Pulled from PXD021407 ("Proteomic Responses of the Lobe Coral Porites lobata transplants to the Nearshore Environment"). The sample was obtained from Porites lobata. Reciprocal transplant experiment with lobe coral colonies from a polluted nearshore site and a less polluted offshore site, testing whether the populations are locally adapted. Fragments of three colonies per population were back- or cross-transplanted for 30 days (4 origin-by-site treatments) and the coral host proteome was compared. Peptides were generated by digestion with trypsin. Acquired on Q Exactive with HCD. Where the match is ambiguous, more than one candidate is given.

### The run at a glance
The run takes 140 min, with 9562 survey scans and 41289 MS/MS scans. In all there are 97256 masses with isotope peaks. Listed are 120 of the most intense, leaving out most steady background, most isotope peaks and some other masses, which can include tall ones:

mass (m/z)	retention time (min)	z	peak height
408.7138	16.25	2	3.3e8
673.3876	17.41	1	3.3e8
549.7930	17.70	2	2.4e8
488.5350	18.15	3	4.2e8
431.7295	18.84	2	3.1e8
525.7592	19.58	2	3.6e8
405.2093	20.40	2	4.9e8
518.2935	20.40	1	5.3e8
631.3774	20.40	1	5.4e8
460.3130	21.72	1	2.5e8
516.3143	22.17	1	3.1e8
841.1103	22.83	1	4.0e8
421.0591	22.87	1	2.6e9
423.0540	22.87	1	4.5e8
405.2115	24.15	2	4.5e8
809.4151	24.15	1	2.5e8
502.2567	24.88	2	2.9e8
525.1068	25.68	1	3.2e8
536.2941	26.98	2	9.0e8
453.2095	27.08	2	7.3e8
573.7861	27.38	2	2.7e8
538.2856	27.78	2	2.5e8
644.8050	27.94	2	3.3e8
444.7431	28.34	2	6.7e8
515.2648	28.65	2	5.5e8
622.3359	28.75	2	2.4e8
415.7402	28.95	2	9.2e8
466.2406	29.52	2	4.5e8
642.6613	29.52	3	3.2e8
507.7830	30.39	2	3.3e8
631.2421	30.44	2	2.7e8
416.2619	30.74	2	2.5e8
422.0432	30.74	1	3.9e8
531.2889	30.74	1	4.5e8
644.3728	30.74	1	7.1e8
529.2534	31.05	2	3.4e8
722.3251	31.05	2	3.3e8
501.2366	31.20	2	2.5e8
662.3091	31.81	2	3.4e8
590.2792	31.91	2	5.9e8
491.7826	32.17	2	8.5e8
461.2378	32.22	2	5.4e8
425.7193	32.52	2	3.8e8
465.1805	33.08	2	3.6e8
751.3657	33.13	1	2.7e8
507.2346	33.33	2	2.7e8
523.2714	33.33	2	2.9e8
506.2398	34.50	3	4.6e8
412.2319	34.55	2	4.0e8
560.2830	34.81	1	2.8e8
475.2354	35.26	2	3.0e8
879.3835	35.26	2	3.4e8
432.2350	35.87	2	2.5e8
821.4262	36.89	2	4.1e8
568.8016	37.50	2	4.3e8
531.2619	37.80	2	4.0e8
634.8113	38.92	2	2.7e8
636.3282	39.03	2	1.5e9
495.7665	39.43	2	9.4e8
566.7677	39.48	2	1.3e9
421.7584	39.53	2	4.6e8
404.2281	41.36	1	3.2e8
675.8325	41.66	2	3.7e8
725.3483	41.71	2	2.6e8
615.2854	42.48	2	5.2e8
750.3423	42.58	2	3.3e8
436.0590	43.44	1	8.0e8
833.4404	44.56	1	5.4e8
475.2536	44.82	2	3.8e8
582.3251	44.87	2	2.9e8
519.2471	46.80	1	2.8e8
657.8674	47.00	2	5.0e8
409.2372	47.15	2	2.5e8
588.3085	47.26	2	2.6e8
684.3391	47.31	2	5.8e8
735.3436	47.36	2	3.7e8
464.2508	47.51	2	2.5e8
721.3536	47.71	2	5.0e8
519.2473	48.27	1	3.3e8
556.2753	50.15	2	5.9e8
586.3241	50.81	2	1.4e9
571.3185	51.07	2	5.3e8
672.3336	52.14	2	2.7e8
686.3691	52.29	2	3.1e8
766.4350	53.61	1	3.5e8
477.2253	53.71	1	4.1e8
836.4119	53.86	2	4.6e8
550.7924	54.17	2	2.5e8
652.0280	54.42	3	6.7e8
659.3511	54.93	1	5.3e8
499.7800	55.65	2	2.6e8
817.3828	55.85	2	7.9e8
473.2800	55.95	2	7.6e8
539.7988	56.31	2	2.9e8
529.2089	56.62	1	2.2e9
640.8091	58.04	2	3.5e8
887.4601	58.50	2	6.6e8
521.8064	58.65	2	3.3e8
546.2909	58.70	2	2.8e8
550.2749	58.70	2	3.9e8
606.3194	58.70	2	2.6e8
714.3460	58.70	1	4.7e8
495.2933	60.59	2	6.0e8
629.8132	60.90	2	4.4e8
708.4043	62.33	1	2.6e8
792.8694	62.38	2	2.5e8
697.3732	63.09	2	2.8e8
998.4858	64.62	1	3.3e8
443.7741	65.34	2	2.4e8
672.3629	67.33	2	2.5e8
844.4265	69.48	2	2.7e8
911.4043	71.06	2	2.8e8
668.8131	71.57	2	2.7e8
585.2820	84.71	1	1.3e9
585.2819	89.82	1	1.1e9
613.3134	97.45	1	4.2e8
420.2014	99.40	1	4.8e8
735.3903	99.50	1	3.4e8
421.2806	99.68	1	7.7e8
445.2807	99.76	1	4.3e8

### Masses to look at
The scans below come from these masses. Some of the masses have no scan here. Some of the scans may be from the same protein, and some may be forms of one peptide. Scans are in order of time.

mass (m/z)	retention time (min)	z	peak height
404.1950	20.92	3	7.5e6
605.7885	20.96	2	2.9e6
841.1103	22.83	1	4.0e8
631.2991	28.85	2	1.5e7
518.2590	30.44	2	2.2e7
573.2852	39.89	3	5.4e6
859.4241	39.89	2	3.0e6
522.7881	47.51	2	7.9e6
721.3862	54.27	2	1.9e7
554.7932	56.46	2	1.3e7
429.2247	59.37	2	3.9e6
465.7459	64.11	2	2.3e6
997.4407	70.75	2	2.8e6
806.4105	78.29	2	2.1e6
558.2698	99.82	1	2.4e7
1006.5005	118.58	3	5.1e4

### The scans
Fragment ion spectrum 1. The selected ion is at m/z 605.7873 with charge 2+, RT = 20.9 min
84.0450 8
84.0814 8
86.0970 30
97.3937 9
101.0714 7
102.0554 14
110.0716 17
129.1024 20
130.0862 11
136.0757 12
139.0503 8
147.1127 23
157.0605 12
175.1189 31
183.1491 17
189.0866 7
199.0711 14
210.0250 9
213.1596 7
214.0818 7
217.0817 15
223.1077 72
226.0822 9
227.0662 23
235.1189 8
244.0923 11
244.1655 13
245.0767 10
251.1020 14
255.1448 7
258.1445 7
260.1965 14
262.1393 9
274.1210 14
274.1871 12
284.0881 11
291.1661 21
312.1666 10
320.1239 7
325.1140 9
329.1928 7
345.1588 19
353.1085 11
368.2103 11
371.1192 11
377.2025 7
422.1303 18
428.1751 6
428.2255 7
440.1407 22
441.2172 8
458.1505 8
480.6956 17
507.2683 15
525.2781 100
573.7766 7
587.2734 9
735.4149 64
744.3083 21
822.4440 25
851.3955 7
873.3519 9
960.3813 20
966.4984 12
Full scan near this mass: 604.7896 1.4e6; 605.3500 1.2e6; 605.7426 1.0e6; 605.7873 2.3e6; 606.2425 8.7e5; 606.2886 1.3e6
Explained peaks: 147.1127 y1 | 291.1661 y3 | 428.2255 y4 | 525.2781 y5 | 735.4149 y7 | 368.2103 y7(2+) | 822.4440 y8 | 966.4984 y10 | 245.0767 b2 | 129.1024 y1-H2O | 130.0862 y1-NH3 | 507.2683 y5-H2O | 227.0662 b2-H2O | 284.0881 b3-H2O | 371.1192 b4-H2O | 458.1505 b5-H2O | 102.0554 a1 | 217.0817 a2 | 235.1189 int(PH) | 84.0450 immonium E-H2O | 84.0814 immonium K-NH3 | 86.0970 immonium L/I | 110.0716 immonium H
Assignment: EDGSSPIPHGSK, 99%

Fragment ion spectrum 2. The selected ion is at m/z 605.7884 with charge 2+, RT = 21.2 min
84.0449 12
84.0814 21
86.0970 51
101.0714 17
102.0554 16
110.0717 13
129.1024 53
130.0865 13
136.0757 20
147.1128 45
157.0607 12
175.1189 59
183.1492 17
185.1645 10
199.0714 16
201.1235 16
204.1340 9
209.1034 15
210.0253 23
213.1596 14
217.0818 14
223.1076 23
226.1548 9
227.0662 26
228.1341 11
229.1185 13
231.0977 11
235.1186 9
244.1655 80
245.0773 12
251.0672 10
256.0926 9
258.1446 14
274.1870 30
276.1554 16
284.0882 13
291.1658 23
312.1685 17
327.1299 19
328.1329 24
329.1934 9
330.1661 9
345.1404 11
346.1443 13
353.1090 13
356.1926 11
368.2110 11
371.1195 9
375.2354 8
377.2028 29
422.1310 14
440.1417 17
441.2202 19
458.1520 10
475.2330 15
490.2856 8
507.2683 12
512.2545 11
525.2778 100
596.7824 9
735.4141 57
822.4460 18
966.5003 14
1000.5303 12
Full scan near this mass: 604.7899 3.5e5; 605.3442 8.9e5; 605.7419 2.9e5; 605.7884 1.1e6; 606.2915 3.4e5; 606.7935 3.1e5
The same precursor as scan 1 and at about the same time. Recurring here: scan 1's b2, y1, y3, y5, y7, y7(2+), y8 and y10.
Explained peaks: 147.1128 y1 | 291.1658 y3 | 525.2778 y5 | 735.4141 y7 | 368.2110 y7(2+) | 822.4460 y8 | 966.5003 y10 | 245.0773 b2 | 129.1024 y1-H2O | 130.0865 y1-NH3 | 507.2683 y5-H2O | 227.0662 b2-H2O | 284.0882 b3-H2O | 371.1195 b4-H2O | 458.1520 b5-H2O | 102.0554 a1 | 217.0818 a2 | 596.7824 p-H2O(2+) | 84.0449 immonium E-H2O | 84.0814 immonium K-NH3 | 86.0970 immonium L/I | 110.0717 immonium H
Assignment: EDGSSPIPHGSK, 99%

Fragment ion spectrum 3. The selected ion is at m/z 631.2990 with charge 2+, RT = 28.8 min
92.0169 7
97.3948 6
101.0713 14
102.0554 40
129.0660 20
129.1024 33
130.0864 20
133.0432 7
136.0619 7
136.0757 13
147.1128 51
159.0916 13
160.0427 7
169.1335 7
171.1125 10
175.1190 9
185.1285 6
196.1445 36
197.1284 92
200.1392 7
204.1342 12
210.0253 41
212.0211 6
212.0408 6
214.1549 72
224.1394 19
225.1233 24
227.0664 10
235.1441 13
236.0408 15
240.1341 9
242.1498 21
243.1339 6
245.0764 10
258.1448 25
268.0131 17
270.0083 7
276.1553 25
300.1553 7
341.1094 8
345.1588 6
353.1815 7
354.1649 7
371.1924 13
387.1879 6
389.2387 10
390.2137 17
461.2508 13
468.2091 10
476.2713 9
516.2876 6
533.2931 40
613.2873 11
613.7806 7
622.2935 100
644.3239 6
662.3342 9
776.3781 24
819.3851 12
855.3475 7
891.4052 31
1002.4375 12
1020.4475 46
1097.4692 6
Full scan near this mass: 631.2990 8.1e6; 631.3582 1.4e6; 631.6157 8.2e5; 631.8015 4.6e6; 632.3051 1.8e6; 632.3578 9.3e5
Explained peaks: 147.1128 y1 | 276.1553 y2 | 389.2387 y3 | 476.2713 y4 | 533.2931 y5 | 662.3342 y6 | 776.3781 y7 | 891.4052 y8 | 1020.4475 y9 | 242.1498 b2 | 371.1924 b3 | 129.1024 y1-H2O | 130.0864 y1-NH3 | 258.1448 y2-H2O | 644.3239 y6-H2O | 1002.4375 y9-H2O | 224.1394 b2-H2O | 225.1233 b2-NH3 | 353.1815 b3-H2O | 354.1649 b3-NH3 | 468.2091 b4-H2O | 855.3475 b8-H2O | 1097.4692 b10-H2O | 101.0713 a1 | 214.1549 a2 | 622.2935 p-H2O(2+) | 227.0664 int(ED-H2O) | 243.1339 int(IE) | 245.0764 int(ED) | 387.1879 int(EGSL) | 102.0554 immonium E
Assignment: QIEDNEGSLEK, 99%

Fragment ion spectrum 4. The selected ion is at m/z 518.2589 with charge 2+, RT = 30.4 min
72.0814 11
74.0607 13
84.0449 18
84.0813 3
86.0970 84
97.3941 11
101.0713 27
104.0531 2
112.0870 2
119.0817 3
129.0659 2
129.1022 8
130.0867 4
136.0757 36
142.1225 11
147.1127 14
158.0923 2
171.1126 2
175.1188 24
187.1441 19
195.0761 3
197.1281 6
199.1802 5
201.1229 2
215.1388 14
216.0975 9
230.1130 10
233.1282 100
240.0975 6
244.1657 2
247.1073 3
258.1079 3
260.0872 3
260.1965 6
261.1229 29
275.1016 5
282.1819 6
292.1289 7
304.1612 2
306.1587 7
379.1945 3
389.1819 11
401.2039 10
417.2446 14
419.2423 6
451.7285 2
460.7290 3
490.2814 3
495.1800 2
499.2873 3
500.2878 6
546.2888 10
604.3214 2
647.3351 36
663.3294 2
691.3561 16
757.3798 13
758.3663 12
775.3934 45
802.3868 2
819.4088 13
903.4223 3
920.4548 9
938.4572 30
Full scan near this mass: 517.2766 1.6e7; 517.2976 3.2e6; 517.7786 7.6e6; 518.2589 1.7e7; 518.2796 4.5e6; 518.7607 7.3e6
Explained peaks: 175.1188 y1 | 304.1612 y2 | 417.2446 y3 | 546.2888 y4 | 647.3351 y5 | 775.3934 y6 | 938.4572 y7 | 261.1229 b2 | 389.1819 b3 | 158.0923 y1-NH3 | 757.3798 y6-H2O | 758.3663 y6-NH3 | 379.1945 y6-H2O(2+) | 920.4548 y7-H2O | 460.7290 y7-H2O(2+) | 233.1282 a2 | 230.1130 int(QT) | 292.1289 int(YQ) | 74.0607 immonium T | 84.0449 immonium E-H2O | 86.0970 immonium L/I | 101.0713 immonium Q | 112.0870 immonium R-NH3 | 136.0757 immonium Y
Assignment: PYQTEIER, 99%

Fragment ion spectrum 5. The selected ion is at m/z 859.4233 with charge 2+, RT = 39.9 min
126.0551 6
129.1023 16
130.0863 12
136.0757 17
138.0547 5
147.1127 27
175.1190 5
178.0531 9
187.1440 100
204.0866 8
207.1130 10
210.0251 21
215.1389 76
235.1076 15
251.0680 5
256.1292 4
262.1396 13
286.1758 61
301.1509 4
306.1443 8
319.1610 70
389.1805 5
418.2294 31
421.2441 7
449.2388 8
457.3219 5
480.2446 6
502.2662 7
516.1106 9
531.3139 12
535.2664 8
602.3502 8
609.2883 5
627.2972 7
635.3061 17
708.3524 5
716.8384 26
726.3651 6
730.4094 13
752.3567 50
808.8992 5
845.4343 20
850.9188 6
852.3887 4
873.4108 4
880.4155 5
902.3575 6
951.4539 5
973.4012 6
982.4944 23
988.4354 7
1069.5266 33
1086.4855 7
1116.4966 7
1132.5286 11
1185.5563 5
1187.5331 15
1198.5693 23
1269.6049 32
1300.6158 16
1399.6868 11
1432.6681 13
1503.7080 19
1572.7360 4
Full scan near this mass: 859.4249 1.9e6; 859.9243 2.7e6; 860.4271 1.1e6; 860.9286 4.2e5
Explained peaks: 147.1127 y1 | 262.1396 y2 | 319.1610 y3 | 418.2294 y4 | 531.3139 y5 | 602.3502 y6 | 730.4094 y7 | 845.4343 y8 | 982.4944 y9 | 1069.5266 y10 | 535.2664 y10(2+) | 1198.5693 y11 | 1269.6049 y12 | 635.3061 y12(2+) | 1432.6681 y13 | 716.8384 y13(2+) | 1503.7080 y14 | 752.3567 y14(2+) | 808.8992 y15(2+) | 215.1389 b2 | 286.1758 b3 | 449.2388 b4 | 873.4108 b8 | 988.4354 b9 | 1116.4966 b10 | 1187.5331 b11 | 1300.6158 b12 | 1399.6868 b13 | 129.1023 y1-H2O | 130.0863 y1-NH3 | 301.1509 y3-H2O | 502.2662 b5-H2O | 187.1440 a2 | 421.2441 a4 | 207.1130 int(AY-CO) | 235.1076 int(AY) | 306.1443 int(AYA) | 136.0757 immonium Y
Assignment: TIAYAESHDQALVGDK, 99%

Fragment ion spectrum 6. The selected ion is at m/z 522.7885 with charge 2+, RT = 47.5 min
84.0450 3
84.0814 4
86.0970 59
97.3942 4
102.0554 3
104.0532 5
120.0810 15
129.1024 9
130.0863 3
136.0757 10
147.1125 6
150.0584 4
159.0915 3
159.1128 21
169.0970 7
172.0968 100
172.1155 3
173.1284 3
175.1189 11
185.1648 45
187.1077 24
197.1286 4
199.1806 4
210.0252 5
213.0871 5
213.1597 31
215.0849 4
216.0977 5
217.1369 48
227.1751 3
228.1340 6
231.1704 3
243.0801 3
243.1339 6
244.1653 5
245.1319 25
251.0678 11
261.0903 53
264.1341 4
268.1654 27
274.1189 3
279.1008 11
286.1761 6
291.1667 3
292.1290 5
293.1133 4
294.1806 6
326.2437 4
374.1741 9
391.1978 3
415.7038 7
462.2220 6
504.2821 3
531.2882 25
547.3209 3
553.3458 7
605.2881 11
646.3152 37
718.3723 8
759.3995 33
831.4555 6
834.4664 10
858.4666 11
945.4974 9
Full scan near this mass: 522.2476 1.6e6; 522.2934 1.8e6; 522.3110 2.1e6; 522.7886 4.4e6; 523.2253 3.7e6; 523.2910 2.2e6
Explained peaks: 175.1189 y1 | 531.2882 y5 | 646.3152 y6 | 759.3995 y7 | 858.4666 y8 | 945.4974 y9 | 187.1077 b2 | 286.1761 b3 | 169.0970 b2-H2O | 268.1654 b3-H2O | 159.1128 a2 | 228.1340 int(GGL) | 84.0450 immonium E-H2O | 86.0970 immonium L/I | 102.0554 immonium E
Assignment: VSVLDGGLER, 95%

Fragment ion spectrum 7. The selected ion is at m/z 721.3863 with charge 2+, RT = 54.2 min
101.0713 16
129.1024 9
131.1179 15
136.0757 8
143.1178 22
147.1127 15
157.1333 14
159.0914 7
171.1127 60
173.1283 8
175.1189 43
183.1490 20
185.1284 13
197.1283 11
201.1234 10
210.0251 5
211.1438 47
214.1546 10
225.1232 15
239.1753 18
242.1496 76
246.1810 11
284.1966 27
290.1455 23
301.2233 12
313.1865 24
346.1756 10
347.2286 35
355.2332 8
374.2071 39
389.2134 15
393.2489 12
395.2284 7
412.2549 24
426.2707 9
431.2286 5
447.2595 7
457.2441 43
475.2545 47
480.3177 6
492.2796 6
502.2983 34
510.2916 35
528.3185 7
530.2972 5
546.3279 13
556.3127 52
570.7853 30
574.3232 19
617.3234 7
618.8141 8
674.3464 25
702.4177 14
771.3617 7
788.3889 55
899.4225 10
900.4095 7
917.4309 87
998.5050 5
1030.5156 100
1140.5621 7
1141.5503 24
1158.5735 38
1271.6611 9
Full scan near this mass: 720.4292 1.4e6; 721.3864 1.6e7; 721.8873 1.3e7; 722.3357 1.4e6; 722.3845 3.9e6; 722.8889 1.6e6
Explained peaks: 175.1189 y1 | 290.1455 y2 | 389.2134 y3 | 502.2983 y4 | 617.3234 y5 | 674.3464 y6 | 788.3889 y7 | 917.4309 y8 | 1030.5156 y9 | 1158.5735 y10 | 1271.6611 y11 | 171.1127 b2 | 284.1966 b3 | 412.2549 b4 | 771.3617 y7-NH3 | 899.4225 y8-H2O | 900.4095 y8-NH3 | 1140.5621 y10-H2O | 1141.5503 y10-NH3 | 570.7853 y10-H2O(2+) | 395.2284 b4-NH3 | 143.1178 a2 | 157.1333 int(AI-CO) | 185.1284 int(AI) | 214.1546 int(IQ-CO) | 242.1496 int(IQ) | 313.1865 int(AIQ) | 355.2332 int(IQL) | 426.2707 int(AIQL) | 101.0713 immonium Q
Assignment: VAIQLENGDLVDR, 99%

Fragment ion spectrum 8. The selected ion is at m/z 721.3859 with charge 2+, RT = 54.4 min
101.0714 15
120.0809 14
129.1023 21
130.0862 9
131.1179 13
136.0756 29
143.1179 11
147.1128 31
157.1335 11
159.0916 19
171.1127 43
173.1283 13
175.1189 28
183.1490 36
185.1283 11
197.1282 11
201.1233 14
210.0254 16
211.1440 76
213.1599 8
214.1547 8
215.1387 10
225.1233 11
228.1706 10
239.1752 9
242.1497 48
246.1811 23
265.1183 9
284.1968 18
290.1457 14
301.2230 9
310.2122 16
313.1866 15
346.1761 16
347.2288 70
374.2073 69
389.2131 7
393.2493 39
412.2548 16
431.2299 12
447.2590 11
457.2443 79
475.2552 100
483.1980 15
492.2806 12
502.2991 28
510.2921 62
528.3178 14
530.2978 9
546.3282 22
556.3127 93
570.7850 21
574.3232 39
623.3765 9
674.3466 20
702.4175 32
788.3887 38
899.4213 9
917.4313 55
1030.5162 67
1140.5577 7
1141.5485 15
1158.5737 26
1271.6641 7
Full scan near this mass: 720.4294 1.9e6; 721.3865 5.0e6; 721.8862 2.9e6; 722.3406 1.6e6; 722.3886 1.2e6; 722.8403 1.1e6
Same precursor as scan 7 and at about the same time. The peaks in common include that scan's y3, y4, y6, y7, y8, y9, y10 and y11.
Explained peaks: 175.1189 y1 | 290.1457 y2 | 389.2131 y3 | 502.2991 y4 | 674.3466 y6 | 788.3887 y7 | 917.4313 y8 | 1030.5162 y9 | 1158.5737 y10 | 1271.6641 y11 | 171.1127 b2 | 284.1968 b3 | 412.2548 b4 | 899.4213 y8-H2O | 1140.5577 y10-H2O | 1141.5485 y10-NH3 | 570.7850 y10-H2O(2+) | 143.1179 a2 | 313.1866 int(AIQ) | 101.0714 immonium Q
Assignment: VAIQLENGDLVDR, 99%

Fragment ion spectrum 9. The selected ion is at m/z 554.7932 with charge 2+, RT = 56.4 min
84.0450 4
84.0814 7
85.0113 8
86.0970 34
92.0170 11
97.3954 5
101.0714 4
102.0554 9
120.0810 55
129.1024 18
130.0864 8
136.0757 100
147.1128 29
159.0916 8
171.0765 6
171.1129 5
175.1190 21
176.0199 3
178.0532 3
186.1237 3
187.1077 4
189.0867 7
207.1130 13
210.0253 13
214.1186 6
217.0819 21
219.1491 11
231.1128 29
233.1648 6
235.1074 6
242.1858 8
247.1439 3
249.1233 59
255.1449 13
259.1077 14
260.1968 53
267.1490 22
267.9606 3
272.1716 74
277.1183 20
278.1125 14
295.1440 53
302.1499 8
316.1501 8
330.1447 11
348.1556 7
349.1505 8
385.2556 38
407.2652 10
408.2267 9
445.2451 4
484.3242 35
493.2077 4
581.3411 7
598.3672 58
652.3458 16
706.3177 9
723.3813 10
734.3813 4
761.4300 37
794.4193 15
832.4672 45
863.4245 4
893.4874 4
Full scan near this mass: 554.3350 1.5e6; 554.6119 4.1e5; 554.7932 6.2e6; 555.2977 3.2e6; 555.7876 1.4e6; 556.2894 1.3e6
Explained peaks: 175.1190 y1 | 272.1716 y2 | 385.2556 y3 | 484.3242 y4 | 598.3672 y5 | 761.4300 y6 | 832.4672 y7 | 277.1183 b2 | 348.1556 b3 | 255.1449 y2-NH3 | 581.3411 y5-NH3 | 408.2267 y7-NH3(2+) | 259.1077 b2-H2O | 330.1447 b3-H2O | 493.2077 b4-H2O | 706.3177 b6-H2O | 102.0554 a1 | 249.1233 a2 | 186.1237 int(NV-CO) | 207.1130 int(AY-CO) | 214.1186 int(NV) | 235.1074 int(AY) | 278.1125 int(YN) | 349.1505 int(AYN) | 84.0450 immonium E-H2O | 86.0970 immonium L/I | 120.0810 immonium F | 136.0757 immonium Y
Assignment: EFAYNVIPR, 99%

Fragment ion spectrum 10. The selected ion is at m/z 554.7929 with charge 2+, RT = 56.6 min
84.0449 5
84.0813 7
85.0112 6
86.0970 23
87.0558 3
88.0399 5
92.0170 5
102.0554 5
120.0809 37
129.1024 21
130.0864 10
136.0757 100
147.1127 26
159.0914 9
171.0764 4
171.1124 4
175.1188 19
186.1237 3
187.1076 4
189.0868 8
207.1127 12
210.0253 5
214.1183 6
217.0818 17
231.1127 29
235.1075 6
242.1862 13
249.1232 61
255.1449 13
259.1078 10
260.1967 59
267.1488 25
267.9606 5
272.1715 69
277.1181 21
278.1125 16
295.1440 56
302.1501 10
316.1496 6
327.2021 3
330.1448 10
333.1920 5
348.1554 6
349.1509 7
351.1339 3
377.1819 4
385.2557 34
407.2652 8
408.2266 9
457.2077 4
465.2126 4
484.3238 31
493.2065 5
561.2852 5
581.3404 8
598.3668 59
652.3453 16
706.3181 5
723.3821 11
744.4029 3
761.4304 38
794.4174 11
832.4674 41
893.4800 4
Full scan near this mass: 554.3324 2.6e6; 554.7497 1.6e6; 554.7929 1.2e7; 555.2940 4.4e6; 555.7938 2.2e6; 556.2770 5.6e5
The same precursor as scan 9 and at about the same time. Recurring here: that scan's b3, y1, y2, y3, y4, y5, y6 and y7.
Explained peaks: 175.1188 y1 | 272.1715 y2 | 385.2557 y3 | 484.3238 y4 | 598.3668 y5 | 761.4304 y6 | 832.4674 y7 | 277.1181 b2 | 348.1554 b3 | 255.1449 y2-NH3 | 581.3404 y5-NH3 | 744.4029 y6-NH3 | 408.2266 y7-NH3(2+) | 259.1078 b2-H2O | 330.1448 b3-H2O | 493.2065 b4-H2O | 706.3181 b6-H2O | 102.0554 a1 | 249.1232 a2 | 186.1237 int(NV-CO) | 207.1127 int(AY-CO) | 214.1183 int(NV) | 235.1075 int(AY) | 278.1125 int(YN) | 327.2021 int(NVI) | 349.1509 int(AYN) | 377.1819 int(YNV) | 84.0449 immonium E-H2O | 86.0970 immonium L/I | 87.0558 immonium N | 120.0809 immonium F | 136.0757 immonium Y
Assignment: EFAYNVIPR, 99%

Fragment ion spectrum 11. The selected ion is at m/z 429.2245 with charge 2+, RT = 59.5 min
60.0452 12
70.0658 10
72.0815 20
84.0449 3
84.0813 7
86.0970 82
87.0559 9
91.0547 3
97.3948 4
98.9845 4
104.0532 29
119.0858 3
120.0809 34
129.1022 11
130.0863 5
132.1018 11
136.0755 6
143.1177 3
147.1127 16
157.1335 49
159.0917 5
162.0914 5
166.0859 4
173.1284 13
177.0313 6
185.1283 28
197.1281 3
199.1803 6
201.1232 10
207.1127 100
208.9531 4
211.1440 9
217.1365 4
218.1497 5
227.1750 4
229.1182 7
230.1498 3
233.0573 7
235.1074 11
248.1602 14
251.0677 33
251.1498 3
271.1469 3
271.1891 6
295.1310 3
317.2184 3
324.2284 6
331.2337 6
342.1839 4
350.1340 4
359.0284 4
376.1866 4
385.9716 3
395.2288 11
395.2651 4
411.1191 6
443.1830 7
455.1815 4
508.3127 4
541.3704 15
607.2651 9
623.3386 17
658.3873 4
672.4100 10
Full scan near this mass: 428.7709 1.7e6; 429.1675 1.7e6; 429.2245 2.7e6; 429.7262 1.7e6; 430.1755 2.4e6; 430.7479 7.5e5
Explained peaks: nothing assigned
Assignment: not identified

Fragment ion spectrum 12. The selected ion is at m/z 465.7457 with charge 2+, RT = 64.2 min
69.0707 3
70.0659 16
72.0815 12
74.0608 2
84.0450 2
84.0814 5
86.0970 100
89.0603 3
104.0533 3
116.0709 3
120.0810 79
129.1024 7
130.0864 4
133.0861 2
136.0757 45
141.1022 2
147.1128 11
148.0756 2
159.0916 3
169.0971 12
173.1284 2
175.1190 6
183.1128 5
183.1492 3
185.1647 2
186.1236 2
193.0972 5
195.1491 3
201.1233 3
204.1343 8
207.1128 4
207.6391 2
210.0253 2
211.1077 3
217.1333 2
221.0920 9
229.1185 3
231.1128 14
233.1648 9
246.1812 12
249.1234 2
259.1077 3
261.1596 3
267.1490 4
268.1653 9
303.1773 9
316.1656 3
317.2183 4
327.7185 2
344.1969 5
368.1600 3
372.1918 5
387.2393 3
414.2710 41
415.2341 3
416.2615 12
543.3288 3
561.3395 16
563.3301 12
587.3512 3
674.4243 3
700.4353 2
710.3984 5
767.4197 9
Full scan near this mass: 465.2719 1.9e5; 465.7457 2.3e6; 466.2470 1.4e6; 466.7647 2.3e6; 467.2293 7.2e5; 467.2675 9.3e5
Explained peaks: 175.1190 y1 | 303.1773 y3 | 416.2615 y4 | 563.3301 y5 | 710.3984 y6 | 767.4197 y7 | 221.0920 b2 | 368.1600 b3 | 193.0972 a2 | 233.1648 int(FL-CO) | 261.1596 int(FL) | 86.0970 immonium L/I | 120.0810 immonium F | 136.0757 immonium Y
Assignment: YGFFLGAR, 99%

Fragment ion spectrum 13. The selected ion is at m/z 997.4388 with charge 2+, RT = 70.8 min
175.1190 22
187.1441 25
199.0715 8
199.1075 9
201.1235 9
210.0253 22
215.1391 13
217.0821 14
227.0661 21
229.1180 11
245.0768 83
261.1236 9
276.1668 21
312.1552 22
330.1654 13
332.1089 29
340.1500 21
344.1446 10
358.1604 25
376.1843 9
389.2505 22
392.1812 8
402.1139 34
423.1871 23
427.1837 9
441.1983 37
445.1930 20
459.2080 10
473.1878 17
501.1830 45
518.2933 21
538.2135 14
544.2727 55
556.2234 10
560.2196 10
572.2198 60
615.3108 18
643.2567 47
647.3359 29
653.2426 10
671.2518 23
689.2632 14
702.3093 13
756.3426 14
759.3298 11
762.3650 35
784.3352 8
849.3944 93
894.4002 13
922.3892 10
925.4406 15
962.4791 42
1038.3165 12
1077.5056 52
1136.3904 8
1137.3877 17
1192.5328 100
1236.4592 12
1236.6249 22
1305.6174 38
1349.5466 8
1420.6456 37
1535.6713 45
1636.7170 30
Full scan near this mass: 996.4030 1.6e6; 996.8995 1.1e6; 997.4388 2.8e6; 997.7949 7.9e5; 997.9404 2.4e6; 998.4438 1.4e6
Explained peaks: 175.1190 y1 | 276.1668 y2 | 389.2505 y3 | 518.2933 y4 | 647.3359 y5 | 762.3650 y6 | 849.3944 y7 | 962.4791 y8 | 1077.5056 y9 | 1192.5328 y10 | 1305.6174 y11 | 1420.6456 y12 | 1535.6713 y13 | 1636.7170 y14 | 245.0768 b2 | 358.1604 b3 | 459.2080 b4 | 689.2632 b6 | 702.3093 y12-NH3(2+) | 759.3298 y13-H2O(2+) | 227.0661 b2-H2O | 340.1500 b3-H2O | 441.1983 b4-H2O | 556.2234 b5-H2O | 671.2518 b6-H2O | 784.3352 b7-H2O | 217.0821 a2 | 330.1654 a3 | 187.1441 int(LT-CO) | 201.1235 int(LS) | 215.1391 int(LT) | 229.1180 int(DL) | 332.1089 int(TDD) | 344.1446 int(DDL) | 445.1930 int(DLTD)
Assignment: EDLTDDLDDLSDEELTR, 99%

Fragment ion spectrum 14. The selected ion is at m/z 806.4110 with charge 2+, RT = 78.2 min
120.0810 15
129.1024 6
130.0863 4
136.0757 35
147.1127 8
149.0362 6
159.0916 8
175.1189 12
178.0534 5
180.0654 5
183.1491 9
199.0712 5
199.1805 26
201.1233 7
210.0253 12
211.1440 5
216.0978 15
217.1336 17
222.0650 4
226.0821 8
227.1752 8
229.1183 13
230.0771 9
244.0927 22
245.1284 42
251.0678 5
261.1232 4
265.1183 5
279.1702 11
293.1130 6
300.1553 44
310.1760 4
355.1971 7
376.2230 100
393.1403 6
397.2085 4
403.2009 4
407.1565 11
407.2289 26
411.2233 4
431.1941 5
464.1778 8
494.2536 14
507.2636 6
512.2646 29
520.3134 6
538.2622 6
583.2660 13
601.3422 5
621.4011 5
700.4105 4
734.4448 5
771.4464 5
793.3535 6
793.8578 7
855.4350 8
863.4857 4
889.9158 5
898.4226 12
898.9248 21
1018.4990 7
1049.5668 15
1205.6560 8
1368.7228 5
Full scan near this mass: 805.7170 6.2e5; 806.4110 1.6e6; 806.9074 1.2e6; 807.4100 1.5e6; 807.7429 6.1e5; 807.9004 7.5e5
Explained peaks: 147.1127 y1 | 310.1760 y2 | 407.2289 y3 | 520.3134 y4 | 734.4448 y6 | 863.4857 y7 | 1049.5668 y8 | 1205.6560 y10 | 1368.7228 y11 | 244.0927 b2 | 407.1565 b3 | 464.1778 b4 | 129.1024 y1-H2O | 130.0863 y1-NH3 | 226.0821 b2-H2O | 216.0978 a2 | 136.0757 immonium Y | 159.0916 immonium W
Assignment: NEYGVWELTLPYK, 99%

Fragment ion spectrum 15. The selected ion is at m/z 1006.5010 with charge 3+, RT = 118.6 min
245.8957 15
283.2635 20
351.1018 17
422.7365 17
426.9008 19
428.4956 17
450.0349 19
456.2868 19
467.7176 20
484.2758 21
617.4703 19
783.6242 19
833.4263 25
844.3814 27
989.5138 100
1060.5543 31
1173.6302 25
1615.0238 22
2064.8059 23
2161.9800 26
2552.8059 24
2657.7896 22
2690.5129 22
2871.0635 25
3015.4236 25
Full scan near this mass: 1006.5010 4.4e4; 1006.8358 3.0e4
Explained peaks: nothing assigned
Assignment: no peptide assigned

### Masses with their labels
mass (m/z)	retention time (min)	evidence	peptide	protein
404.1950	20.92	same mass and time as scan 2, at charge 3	EDGSSPIPHGSK	1,4-alpha-glucan branching enzyme (A0ABN8QRE4)
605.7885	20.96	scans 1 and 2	EDGSSPIPHGSK	1,4-alpha-glucan branching enzyme (A0ABN8QRE4)
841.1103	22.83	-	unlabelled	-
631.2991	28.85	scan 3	QIEDNEGSLEK	1,4-alpha-glucan branching enzyme (A0ABN8QRE4)
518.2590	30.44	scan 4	PYQTEIER	1,4-alpha-glucan branching enzyme (A0ABN8QRE4)
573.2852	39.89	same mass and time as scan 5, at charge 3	TIAYAESHDQALVGDK	1,4-alpha-glucan branching enzyme (A0ABN8QRE4)
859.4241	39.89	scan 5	TIAYAESHDQALVGDK	1,4-alpha-glucan branching enzyme (A0ABN8QRE4)
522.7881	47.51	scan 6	VSVLDGGLER	Rhodanese domain-containing protein (A0ABN8PI33)
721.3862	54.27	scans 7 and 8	VAIQLENGDLVDR	1,4-alpha-glucan branching enzyme (A0ABN8QRE4)
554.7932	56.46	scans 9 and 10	EFAYNVIPR	1,4-alpha-glucan branching enzyme (A0ABN8QRE4)
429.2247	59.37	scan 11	unlabelled	-
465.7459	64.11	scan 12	YGFFLGAR	Rhodanese domain-containing protein (A0ABN8PI33)
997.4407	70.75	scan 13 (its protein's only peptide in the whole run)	EDLTDDLDDLSDEELTR	Cytochrome b5 heme-binding domain-containing protein (A0ABN8SD08) (rests on one peptide)
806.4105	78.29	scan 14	NEYGVWELTLPYK	1,4-alpha-glucan branching enzyme (A0ABN8QRE4)
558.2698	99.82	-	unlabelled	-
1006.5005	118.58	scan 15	unlabelled	-

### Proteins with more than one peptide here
- Scans 1, 2, 3, 4, 5, 7, 8, 9, 10 and 14: 7 peptides of 1,4-alpha-glucan branching enzyme (PLOB_00008577, A0ABN8QRE4). These scans cover residues 40-47, 58-68, 116-140, 143-155, 218-226 and 473-488 of its 698 residues.
- Scans 6 and 12: 2 peptides of Rhodanese domain-containing protein (PLOB_00043909, A0ABN8PI33). These scans cover residues 99-106 and 119-128 of its 280 residues.